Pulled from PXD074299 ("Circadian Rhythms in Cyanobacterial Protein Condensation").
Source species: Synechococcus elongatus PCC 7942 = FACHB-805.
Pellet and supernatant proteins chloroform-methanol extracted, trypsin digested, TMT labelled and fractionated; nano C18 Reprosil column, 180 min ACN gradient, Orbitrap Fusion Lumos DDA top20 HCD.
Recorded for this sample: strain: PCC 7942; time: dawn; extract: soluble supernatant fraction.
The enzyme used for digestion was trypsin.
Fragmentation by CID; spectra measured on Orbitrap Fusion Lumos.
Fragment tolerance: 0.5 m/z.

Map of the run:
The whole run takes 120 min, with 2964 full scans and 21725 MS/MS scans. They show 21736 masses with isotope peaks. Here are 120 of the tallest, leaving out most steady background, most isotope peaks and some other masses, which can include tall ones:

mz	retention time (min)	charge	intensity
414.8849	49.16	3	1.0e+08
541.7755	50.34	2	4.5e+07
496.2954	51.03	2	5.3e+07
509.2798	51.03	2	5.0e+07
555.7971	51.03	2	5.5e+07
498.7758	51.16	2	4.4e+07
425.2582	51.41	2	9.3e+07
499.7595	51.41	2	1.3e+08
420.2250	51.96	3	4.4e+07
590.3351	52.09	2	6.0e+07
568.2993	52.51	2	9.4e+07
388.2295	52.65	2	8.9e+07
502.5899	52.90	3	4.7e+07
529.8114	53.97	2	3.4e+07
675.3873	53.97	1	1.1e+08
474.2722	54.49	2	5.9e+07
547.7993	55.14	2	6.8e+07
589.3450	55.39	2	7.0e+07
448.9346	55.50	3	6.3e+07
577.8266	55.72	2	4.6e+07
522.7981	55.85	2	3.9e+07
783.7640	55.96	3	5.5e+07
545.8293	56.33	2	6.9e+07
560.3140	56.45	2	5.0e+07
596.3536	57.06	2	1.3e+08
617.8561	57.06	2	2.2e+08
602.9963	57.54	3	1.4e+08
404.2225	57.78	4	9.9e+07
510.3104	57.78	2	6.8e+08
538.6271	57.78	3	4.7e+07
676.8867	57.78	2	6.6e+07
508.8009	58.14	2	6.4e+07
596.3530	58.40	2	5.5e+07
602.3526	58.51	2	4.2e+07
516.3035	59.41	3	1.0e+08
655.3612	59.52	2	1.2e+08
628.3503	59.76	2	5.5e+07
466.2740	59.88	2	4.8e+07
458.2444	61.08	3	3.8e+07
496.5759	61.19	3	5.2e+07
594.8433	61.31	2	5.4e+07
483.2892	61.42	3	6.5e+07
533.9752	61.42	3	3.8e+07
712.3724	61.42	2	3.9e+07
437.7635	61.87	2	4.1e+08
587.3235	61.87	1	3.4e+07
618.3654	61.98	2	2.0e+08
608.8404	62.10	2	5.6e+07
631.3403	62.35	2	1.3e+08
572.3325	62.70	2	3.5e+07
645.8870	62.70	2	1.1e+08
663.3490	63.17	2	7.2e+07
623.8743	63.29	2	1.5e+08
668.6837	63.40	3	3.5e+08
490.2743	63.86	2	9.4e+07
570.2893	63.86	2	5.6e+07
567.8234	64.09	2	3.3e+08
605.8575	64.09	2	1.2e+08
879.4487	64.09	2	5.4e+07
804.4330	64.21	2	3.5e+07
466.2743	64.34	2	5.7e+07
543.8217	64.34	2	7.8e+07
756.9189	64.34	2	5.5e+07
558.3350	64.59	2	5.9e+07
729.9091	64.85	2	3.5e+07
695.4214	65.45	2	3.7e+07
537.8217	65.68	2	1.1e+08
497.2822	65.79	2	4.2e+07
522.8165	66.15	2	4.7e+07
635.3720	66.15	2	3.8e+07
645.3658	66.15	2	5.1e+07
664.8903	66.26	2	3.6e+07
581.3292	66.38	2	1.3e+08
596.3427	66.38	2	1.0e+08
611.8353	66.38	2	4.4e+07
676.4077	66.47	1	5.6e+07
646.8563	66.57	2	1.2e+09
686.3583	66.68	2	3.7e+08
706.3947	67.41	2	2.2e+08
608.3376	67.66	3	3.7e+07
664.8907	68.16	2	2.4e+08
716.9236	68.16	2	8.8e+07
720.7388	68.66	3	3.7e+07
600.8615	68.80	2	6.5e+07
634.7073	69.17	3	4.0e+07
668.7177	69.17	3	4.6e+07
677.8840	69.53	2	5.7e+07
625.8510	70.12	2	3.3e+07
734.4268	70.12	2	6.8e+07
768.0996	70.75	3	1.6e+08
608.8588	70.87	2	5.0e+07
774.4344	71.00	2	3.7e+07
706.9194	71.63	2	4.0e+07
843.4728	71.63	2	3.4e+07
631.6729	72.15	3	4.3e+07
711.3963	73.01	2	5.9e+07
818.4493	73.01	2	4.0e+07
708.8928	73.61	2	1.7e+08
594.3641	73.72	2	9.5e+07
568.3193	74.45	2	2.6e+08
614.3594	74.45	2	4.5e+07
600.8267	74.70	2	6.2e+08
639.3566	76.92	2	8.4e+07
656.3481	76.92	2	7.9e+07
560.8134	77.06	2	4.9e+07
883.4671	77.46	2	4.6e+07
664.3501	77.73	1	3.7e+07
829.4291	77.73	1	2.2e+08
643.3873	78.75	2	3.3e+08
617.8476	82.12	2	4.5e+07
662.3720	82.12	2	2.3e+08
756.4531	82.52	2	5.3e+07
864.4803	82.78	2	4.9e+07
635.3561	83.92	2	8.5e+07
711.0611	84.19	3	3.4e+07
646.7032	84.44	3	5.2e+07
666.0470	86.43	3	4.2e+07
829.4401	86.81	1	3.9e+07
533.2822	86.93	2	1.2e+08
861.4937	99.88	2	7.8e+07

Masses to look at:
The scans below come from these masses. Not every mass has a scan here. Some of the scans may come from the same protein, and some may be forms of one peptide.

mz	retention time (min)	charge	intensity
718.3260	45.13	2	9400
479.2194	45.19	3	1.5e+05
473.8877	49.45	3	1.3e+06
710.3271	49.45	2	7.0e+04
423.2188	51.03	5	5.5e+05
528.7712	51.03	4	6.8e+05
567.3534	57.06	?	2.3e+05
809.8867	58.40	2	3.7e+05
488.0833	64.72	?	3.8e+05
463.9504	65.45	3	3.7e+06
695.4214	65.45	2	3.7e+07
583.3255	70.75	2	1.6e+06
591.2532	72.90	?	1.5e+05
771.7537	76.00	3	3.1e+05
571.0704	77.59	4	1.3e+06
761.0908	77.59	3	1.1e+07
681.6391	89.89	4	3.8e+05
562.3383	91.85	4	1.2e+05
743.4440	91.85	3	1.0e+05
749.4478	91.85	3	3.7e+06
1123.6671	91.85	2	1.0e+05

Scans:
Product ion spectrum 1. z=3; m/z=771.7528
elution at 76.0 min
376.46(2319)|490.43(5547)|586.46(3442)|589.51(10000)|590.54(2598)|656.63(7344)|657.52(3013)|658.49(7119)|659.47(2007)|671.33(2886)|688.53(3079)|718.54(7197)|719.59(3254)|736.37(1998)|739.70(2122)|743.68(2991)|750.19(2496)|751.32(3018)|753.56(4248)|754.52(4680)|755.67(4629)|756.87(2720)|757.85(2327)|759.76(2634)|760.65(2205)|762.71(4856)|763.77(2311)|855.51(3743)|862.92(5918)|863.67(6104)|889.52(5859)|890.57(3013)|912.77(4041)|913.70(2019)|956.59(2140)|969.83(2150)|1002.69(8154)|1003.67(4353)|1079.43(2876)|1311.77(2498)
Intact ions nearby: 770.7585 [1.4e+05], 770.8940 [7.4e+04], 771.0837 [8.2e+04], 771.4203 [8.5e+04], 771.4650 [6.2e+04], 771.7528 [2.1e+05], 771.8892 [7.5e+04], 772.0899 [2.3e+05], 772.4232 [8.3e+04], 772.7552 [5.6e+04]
Best candidate: [TMT6plex]-GGTLLW[Dioxidation]IPEETHEVNK[TMT6plex]
Match confidence: 0.90
Source protein: DNA-directed RNA polymerase subunit beta' (rpoC2, Q31N15)
Ions assigned: y1 = 376.46, y2 = 490.43, y3 = 589.51, y4 = 718.54, y5 = 855.51, y6 = 956.59, y9 = 1311.77, y9^2+ = 656.63, y12^3+ = 586.46, b6 = 889.52, b7 = 1002.69, b13^2+ = 862.92, b14^2+ = 912.77, b15^2+ = 969.83, y3 isotope = 590.54, y4 isotope = 719.59, b6 isotope = 890.57, b7 isotope = 1003.67

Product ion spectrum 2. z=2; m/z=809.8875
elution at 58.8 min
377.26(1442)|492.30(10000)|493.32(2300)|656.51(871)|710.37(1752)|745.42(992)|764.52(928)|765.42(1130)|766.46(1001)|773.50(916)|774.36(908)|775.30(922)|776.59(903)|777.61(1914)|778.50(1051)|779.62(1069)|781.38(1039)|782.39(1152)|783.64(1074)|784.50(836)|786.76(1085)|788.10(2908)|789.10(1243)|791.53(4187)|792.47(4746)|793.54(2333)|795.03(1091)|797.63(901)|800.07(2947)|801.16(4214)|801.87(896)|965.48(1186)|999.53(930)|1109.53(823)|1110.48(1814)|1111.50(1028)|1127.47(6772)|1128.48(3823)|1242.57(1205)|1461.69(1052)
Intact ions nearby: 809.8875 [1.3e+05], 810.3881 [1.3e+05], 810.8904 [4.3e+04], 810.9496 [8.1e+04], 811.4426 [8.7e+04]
Best candidate: [TMT6plex]-FN[Deamidated]QSYGGSGSQTR
Match confidence: 0.65
Source protein: Sulfate-binding protein (sbpA, P27366), if the peptide is right
Ions assigned: y10 = 999.53, y11 = 1127.47, y12 = 1242.57, b1 = 377.26, b2 = 492.30, y11-18 = 1109.53, b9-18 or y11-17 = 1110.48, parent-18^2+ = 801.16, b2 isotope = 493.32

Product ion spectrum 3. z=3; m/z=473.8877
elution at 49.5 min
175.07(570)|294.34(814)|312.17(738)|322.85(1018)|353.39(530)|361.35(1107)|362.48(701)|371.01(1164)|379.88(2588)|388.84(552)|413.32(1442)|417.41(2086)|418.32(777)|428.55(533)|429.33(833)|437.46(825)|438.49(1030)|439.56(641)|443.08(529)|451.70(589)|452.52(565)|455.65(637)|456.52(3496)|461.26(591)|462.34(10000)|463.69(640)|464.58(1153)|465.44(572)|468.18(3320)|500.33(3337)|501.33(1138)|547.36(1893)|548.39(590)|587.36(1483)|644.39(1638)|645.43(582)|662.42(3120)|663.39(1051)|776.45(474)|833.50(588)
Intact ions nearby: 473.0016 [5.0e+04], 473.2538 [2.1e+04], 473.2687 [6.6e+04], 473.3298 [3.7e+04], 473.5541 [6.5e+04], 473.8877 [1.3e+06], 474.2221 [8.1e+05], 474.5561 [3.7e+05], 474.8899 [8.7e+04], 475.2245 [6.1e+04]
Best candidate: [TMT6plex]-MGEDNGSSTHR
Match confidence: 0.99
Source protein: DNA-directed RNA polymerase subunit beta' (rpoC2, Q31N15)
Ions assigned: y1 = 175.07, y2 = 312.17, y3 = 413.32, y4 = 500.33, y5 = 587.36, y5^2+ = 294.34, y6 = 644.39, y6^2+ = 322.85, y8^2+ = 437.46, b1 = 361.35, b2 = 418.32, b3 = 547.36, b4 = 662.42, b5 = 776.45, b5^2+ = 388.84, b6 = 833.50, b6^2+ = 417.41, y7^2+ or b5-18^2+ = 379.88, parent-18^3+ = 468.18, y4 isotope = 501.33, b3 isotope = 548.39, y6 isotope = 645.43, b4 isotope = 663.39

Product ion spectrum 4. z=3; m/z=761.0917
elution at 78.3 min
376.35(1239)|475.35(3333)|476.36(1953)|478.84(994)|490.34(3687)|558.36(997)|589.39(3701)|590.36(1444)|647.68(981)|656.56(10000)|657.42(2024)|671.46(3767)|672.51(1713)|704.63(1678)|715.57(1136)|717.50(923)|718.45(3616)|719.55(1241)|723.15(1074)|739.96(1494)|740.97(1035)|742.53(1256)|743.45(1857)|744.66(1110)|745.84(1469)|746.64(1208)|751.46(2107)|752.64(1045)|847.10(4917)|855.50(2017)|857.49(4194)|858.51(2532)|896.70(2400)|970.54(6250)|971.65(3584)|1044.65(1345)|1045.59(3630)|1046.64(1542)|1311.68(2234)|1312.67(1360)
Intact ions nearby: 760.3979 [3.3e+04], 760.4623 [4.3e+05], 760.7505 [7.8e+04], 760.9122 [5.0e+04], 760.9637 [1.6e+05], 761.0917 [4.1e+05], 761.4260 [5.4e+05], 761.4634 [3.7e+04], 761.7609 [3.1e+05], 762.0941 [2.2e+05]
Compared with scan 1, the neutral mass is about 31.98 Da lighter. The peaks in common include that scan's y1, y2, y3, y4, y5, y9 and y9^2+. Moved by the same mass, divided by the ion's charge: that scan's b6 to 857.49, b7 to 970.54, b13^2+ to 847.10, b14^2+ to 896.70.
Best candidate: [TMT6plex]-GGTLLWIPEETHEVNK[TMT6plex]
Match confidence: 0.99
Source protein: DNA-directed RNA polymerase subunit beta' (rpoC2, Q31N15)
Ions assigned: y1 = 376.35, y2 = 490.34, y3 = 589.39, y4 = 718.45, y5 = 855.50, y6^2+ = 478.84, y9 = 1311.68, y9^2+ = 656.56, b4 = 558.36, b5 = 671.46, b6 = 857.49, b7 = 970.54, b13^2+ = 847.10, b14^2+ = 896.70, y3 isotope = 590.36, b5 isotope = 672.51, y4 isotope = 719.55, b6 isotope = 858.51, b7 isotope = 971.65, y9 isotope = 1312.67

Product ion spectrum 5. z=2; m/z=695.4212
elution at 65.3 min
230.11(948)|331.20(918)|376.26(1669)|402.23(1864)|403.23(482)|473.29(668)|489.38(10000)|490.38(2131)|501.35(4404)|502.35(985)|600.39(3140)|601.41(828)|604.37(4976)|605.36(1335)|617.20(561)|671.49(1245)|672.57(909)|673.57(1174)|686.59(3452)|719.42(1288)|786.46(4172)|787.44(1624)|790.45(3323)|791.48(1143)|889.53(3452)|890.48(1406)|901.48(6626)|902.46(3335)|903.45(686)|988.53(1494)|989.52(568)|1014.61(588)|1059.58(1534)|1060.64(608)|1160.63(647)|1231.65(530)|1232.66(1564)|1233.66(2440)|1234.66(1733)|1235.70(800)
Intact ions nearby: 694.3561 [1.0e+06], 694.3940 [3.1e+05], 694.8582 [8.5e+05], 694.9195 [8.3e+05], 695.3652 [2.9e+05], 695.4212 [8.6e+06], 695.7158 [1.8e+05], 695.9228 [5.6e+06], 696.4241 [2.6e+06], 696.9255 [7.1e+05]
Best candidate: [TMT6plex]-TAVVADDLK[TMT6plex]
Match confidence: 0.99
Source protein: DNA-directed RNA polymerase subunit beta' (rpoC2, Q31N15)
Ions assigned: y1 = 376.26, y2 = 489.38, y3 = 604.37, y4 = 719.42, y5 = 790.45, y6 = 889.53, y7 = 988.53, y8 = 1059.58, b1 = 331.20, b2 = 402.23, b3 = 501.35, b4 = 600.39, b5 = 671.49, b6 = 786.46, b7 = 901.48, b8 = 1014.61, a3 = 473.29, parent-18^2+ = 686.59, b2 isotope = 403.23, y2 isotope = 490.38, b3 isotope = 502.35, b4 isotope = 601.41, y3 isotope = 605.36, b6 isotope = 787.44, y5 isotope = 791.48, y6 isotope = 890.48, b7 isotope = 902.46, y7 isotope = 989.52, y8 isotope = 1060.64

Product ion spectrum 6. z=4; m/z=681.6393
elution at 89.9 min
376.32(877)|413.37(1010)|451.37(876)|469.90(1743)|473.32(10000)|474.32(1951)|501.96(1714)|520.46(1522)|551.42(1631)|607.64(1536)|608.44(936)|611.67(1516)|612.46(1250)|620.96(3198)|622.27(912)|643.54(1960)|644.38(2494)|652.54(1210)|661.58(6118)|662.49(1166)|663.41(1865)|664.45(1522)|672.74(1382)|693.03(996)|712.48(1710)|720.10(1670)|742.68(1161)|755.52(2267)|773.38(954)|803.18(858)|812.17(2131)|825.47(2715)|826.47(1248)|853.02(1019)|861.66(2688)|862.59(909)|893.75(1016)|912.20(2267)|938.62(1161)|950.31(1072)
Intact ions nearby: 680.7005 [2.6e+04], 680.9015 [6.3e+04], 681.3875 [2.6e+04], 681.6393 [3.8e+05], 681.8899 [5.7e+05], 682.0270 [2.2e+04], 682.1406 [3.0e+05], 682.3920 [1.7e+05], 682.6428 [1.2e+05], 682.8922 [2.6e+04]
Best candidate: [TMT6plex]-VPNN[Deamidated]GIITNSVVALVTQEGNPK[TMT6plex]
Match confidence: 0.75
Other possibilities: [TMT6plex]-VPN[Deamidated]NGIITNSVVALVTQEGNPK[TMT6plex] (prob. 0.15)
Source protein: Sulfate-binding protein (sbpA, P27366)
Ions assigned, assuming the first: y1 = 376.32, y2 = 473.32, y4 = 644.38, y5 = 773.38, y6^2+ = 451.37, y7^2+ = 501.96, y8^2+ = 551.42, y10^2+ = 643.54, y11^2+ = 693.03, y12^2+ = 742.68, y15^2+ = 893.75, y16^2+ = 950.31, b5 = 712.48, b6 = 825.47, b7 = 938.62, b10^2+ = 620.96, b12^2+ = 720.10, b14^2+ = 812.17, b15^2+ = 861.66, b16^2+ = 912.20, b11-18^2+ = 661.58, b13^2+ or y5-18 = 755.52, y2 isotope = 474.32, b6 isotope = 826.47

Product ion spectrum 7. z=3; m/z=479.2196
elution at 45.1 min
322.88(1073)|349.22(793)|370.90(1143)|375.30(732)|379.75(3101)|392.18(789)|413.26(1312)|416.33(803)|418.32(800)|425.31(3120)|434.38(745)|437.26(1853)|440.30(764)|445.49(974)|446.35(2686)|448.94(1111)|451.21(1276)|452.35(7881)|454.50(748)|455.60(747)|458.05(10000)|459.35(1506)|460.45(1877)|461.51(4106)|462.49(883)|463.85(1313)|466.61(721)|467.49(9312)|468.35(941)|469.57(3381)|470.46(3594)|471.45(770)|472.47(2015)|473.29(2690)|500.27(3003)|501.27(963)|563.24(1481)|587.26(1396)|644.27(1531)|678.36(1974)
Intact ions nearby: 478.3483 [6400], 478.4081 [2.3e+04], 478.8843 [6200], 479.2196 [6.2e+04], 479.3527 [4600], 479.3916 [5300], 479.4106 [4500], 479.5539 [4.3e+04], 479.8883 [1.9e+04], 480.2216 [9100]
Compared with scan 3, the neutral mass is about 16.00 Da heavier. Recurring here: that scan's y3, y4, y5, y6, y6^2+ and y8^2+. Moved by the same mass, divided by the ion's charge: scan 3's b3 to 563.24, b4 to 678.36, b6^2+ to 425.31.
Best candidate: [TMT6plex]-M[Oxidation]GEDNGSSTHR
Match confidence: 0.99
Source protein: DNA-directed RNA polymerase subunit beta' (rpoC2, Q31N15)
Ions assigned: y3 = 413.26, y4 = 500.27, y5 = 587.26, y6 = 644.27, y6^2+ = 322.88, y7^2+ = 379.75, y8^2+ = 437.26, b3 = 563.24, b4 = 678.36, b6^2+ = 425.31, a1 = 349.22, parent-18^3+ = 473.29, y4 isotope = 501.27

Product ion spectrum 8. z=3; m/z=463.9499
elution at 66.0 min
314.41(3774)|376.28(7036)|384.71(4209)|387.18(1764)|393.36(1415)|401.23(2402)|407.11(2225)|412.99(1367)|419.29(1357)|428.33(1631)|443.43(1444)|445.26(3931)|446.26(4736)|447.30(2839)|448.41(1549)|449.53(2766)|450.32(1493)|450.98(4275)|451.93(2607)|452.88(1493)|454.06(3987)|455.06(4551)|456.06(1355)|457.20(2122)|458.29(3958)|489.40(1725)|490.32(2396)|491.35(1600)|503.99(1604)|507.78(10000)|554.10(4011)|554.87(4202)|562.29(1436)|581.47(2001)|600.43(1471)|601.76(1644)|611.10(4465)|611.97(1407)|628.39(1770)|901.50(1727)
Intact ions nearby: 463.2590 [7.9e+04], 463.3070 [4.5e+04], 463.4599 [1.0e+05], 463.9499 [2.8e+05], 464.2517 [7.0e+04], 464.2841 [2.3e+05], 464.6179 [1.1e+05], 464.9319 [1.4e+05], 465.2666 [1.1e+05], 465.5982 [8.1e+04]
Same neutral mass as scan 5, at another charge. Shared peaks include that scan's b4, b7, y1 and y2.
Best candidate: [TMT6plex]-TAVVADDLK[TMT6plex]
Match confidence: 0.99
Source protein: DNA-directed RNA polymerase subunit beta' (rpoC2, Q31N15)
Ions assigned: y1 = 376.28, y2 = 489.40, y6^2+ = 445.26, b4 = 600.43, b7 = 901.50, b8^2+ = 507.78, b6-18^2+ = 384.71, parent-18^3+ = 458.29

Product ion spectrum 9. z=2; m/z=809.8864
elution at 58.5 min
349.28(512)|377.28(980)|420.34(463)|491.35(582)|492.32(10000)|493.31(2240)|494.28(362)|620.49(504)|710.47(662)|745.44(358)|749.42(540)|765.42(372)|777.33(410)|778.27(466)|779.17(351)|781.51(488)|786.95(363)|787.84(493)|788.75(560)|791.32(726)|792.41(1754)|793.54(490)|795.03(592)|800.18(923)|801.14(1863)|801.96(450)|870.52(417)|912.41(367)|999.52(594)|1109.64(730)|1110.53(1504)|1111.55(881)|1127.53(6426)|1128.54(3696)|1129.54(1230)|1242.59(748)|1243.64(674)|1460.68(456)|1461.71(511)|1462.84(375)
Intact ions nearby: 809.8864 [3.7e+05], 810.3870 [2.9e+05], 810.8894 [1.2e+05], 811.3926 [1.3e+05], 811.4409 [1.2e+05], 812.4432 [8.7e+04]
Best candidate: [TMT6plex]-FN[Deamidated]QSYGGSGSQTR
Match confidence: 0.99
Source protein: Sulfate-binding protein (sbpA, P27366)
Ions assigned: y4 = 491.35, y8 = 749.42, y9 = 912.41, y10 = 999.52, y11 = 1127.53, y12 = 1242.59, b1 = 377.28, b2 = 492.32, b3 = 620.49, b5 = 870.52, y11-18 = 1109.64, a1 = 349.28, b9-18 or y11-17 = 1110.53, parent-18^2+ = 801.14, b2 isotope = 493.31, y12 isotope = 1243.64

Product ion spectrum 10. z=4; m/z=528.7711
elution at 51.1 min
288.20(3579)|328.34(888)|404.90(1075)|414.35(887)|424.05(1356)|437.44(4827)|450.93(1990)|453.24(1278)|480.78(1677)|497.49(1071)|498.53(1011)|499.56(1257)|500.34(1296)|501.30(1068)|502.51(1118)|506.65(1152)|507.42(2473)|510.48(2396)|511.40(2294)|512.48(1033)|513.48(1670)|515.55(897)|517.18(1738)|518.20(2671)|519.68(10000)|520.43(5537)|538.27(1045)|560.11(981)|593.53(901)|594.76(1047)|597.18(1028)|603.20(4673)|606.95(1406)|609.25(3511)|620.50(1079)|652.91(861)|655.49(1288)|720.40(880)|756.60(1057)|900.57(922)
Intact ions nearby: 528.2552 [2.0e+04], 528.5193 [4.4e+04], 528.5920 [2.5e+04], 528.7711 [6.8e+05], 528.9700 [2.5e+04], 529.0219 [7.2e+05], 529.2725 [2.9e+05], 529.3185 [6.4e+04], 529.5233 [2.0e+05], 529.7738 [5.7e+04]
Best candidate: [TMT6plex]-RDVASDTTHGSTHTELR
Match confidence: 0.99
Source protein: DNA-directed RNA polymerase subunit beta' (rpoC2, Q31N15)
Ions assigned: y2 = 288.20, y4 = 518.20, y5 = 655.49, y5^2+ = 328.34, y8 = 900.57, y8^2+ = 450.93, y9^2+ = 519.68, y11^2+ = 620.50, b6^2+ = 437.44, b9^2+ = 606.95, b15^3+ = 609.25, y4-18 = 500.34, b8^2+ or y15^3+ = 538.27

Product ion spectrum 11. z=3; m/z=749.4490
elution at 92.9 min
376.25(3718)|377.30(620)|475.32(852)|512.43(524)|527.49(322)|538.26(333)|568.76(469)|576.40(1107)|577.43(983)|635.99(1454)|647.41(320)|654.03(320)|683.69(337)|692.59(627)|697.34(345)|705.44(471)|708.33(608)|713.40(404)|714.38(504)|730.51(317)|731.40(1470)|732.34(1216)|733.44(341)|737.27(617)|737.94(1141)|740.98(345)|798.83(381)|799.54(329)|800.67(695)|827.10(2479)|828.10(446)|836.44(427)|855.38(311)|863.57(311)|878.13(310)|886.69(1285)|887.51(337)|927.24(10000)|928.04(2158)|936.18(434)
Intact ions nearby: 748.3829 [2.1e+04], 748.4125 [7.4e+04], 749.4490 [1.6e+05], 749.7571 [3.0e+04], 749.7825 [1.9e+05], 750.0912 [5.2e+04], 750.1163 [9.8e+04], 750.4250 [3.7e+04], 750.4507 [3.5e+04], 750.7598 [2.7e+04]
Best candidate: [TMT6plex]-EVEIITASVVLDTATVK[TMT6plex]
Match confidence: 0.90
Source protein: DNA-directed RNA polymerase subunit beta' (rpoC2, Q31N15)
Ions assigned: y1 = 376.25, y2 = 475.32, y3 = 576.40, y4 = 647.41, y6 = 863.57, b10^2+ = 635.99, b11^2+ = 692.59, y5-18 = 730.51, y5-17 = 731.40, b14-18^2+ = 827.10, b16-18^2+ = 927.24, y1 isotope = 377.30

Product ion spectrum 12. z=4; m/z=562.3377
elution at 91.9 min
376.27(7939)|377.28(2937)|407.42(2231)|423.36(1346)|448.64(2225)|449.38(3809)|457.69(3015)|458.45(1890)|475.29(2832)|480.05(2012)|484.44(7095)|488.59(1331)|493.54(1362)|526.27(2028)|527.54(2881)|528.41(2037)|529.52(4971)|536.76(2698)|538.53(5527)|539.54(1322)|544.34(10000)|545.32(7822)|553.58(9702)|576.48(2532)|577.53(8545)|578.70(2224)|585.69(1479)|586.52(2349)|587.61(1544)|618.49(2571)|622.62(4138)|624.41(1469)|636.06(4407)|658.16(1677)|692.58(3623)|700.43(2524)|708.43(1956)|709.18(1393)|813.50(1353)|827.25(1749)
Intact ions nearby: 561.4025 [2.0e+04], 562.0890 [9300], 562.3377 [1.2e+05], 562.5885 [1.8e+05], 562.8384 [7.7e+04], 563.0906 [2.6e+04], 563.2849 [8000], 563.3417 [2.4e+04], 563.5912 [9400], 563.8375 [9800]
Same neutral mass as scan 11, in a different charge state. The peaks in common include that scan's b10^2+, b11^2+, y1, y2 and y3.
Best candidate: [TMT6plex]-EVEIITASVVLDTATVK[TMT6plex]
Match confidence: 0.99
Source protein: DNA-directed RNA polymerase subunit beta' (rpoC2, Q31N15)
Ions assigned: y1 = 376.27, y2 = 475.29, y3 = 576.48, y8^2+ = 538.53, b4 = 700.43, b5 = 813.50, b8^2+ = 536.76, b9^2+ = 586.52, b10^2+ = 636.06, b11^2+ = 692.58, b9-18^2+ = 577.53

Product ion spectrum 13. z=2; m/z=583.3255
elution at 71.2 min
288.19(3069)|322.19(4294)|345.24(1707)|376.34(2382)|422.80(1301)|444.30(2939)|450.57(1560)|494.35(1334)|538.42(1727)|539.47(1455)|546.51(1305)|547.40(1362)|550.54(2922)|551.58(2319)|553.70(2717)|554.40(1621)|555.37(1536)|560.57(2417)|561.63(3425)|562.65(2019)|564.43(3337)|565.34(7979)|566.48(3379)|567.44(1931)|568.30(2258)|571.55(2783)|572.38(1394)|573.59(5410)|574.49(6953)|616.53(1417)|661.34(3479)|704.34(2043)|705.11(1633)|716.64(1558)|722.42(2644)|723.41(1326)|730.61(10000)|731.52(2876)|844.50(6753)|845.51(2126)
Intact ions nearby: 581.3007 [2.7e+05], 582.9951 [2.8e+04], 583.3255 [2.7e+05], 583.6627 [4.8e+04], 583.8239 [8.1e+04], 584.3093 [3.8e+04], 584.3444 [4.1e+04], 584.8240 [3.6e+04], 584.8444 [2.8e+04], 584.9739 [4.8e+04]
Best candidate: [TMT6plex]-VDLTGEFR
Match confidence: 0.85
Source protein: DUF2993 domain-containing protein (Synpcc7942_0393, Q31R94)
Ions assigned: y2 = 322.19, y6 = 722.42, b2 = 444.30, b6 = 844.50, parent-18^2+ = 574.49, y6 isotope = 723.41, b6 isotope = 845.51

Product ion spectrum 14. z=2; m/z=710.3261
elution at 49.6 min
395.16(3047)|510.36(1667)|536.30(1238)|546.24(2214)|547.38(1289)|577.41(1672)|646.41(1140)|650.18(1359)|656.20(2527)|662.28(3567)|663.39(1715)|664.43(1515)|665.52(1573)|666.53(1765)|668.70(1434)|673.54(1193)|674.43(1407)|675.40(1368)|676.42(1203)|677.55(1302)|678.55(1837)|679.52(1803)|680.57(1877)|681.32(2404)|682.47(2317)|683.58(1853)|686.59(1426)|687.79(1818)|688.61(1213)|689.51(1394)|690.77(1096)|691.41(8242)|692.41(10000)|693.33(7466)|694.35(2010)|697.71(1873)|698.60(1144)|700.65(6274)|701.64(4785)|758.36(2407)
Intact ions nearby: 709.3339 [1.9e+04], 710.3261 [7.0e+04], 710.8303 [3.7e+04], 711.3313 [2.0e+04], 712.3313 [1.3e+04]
Best candidate: [TMT6plex]-MGEDNGSSTHR
Match confidence: 0.60
Source protein: DNA-directed RNA polymerase subunit beta' (rpoC2, Q31N15), if the peptide is right
Ions assigned: b4 = 662.28, y7 or b5-18 = 758.36, b4 isotope = 663.39

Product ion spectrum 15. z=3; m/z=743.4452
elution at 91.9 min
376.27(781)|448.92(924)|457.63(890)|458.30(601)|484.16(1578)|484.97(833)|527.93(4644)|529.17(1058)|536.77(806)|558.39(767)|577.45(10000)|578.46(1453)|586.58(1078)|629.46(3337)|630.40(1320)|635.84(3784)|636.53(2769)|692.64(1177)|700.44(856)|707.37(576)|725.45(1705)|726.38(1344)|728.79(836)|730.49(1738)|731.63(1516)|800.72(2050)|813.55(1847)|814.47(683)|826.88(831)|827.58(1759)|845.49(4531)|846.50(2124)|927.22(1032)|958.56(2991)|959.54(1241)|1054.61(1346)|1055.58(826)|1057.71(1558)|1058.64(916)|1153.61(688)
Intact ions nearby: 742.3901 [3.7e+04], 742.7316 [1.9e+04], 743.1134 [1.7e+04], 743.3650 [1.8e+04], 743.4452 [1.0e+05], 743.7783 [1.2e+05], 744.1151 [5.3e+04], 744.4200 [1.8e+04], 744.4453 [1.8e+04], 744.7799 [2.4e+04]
Relative to scan 12, this peptide measures about 18.01 Da lighter. The peaks in common include scan 12's b4, b5, b8^2+, b9^2+, b10^2+, b11^2+ and y1. Moved by the same mass: scan 12's y3 to 558.39.
Best candidate: [TMT6plex]-EVEIITASVVLDTAT[Dehydrated]VK[TMT6plex]
Match confidence: 0.70
Other possibilities: [TMT6plex]-EVEIITASVVLDT[Dehydrated]ATVK[TMT6plex] (prob. 0.10)
Source protein: DNA-directed RNA polymerase subunit beta' (rpoC2, Q31N15)
Ions assigned, assuming the first: y1 = 376.27, y3 = 558.39, y4 = 629.46, y5 = 730.49, y6 = 845.49, y7 = 958.56, y8 = 1057.71, b4 = 700.44, b5 = 813.55, b8^2+ = 536.77, b9^2+ = 586.58, b10^2+ = 635.84, b11^2+ = 692.64, b13^2+ = 800.72, b16^2+ = 927.22, b8-18 = 1054.61, b8-18^2+ = 527.93, b9-18 = 1153.61, b9-18^2+ = 577.45, y4 isotope = 630.40, b5 isotope = 814.47, y6 isotope = 846.50, y7 isotope = 959.54, b8-18 isotope = 1055.58, y8 isotope = 1058.64

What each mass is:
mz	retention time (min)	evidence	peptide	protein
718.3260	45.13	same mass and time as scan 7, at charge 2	[TMT6plex]-M[Oxidation]GEDNGSSTHR	rpoC2
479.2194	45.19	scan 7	[TMT6plex]-M[Oxidation]GEDNGSSTHR	rpoC2
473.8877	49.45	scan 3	[TMT6plex]-MGEDNGSSTHR	rpoC2
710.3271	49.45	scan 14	[TMT6plex]-MGEDNGSSTHR (uncertain)	rpoC2, if the peptide is right
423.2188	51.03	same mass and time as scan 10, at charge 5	[TMT6plex]-RDVASDTTHGSTHTELR	rpoC2
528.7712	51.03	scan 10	[TMT6plex]-RDVASDTTHGSTHTELR	rpoC2
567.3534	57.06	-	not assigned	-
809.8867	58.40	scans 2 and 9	[TMT6plex]-FN[Deamidated]QSYGGSGSQTR	sbpA
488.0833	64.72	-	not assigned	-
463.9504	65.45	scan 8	[TMT6plex]-TAVVADDLK[TMT6plex]	rpoC2
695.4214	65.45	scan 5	[TMT6plex]-TAVVADDLK[TMT6plex]	rpoC2
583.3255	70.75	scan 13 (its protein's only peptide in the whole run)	[TMT6plex]-VDLTGEFR	DUF2993 domain-containing protein (Q31R94) (rests on one peptide)
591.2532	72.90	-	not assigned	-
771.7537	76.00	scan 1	[TMT6plex]-GGTLLW[Dioxidation]IPEETHEVNK[TMT6plex]	rpoC2
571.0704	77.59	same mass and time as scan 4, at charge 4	[TMT6plex]-GGTLLWIPEETHEVNK[TMT6plex]	rpoC2
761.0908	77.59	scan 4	[TMT6plex]-GGTLLWIPEETHEVNK[TMT6plex]	rpoC2
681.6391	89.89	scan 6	[TMT6plex]-VPNN[Deamidated]GIITNSVVALVTQEGNPK[TMT6plex] (uncertain)	sbpA
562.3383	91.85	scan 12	[TMT6plex]-EVEIITASVVLDTATVK[TMT6plex]	rpoC2
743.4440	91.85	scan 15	[TMT6plex]-EVEIITASVVLDTAT[Dehydrated]VK[TMT6plex] (site uncertain)	rpoC2
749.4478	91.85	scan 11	[TMT6plex]-EVEIITASVVLDTATVK[TMT6plex]	rpoC2
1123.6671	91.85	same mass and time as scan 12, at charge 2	[TMT6plex]-EVEIITASVVLDTATVK[TMT6plex]	rpoC2

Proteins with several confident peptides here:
- Scans 1, 3, 4, 5, 7, 8, 10, 11, 12 and 15: 5 peptides of DNA-directed RNA polymerase subunit beta' (rpoC2, Q31N15). These scans cover residues 36-44, 525-552, 628-643 and 840-856 of its 1318 residues. Scan 14 may belong here too.
- Scans 6 and 9: 2 peptides of Sulfate-binding protein (sbpA, P27366). These scans cover residues 77-89 and 125-146 of its 350 residues. Scan 2 may belong here too.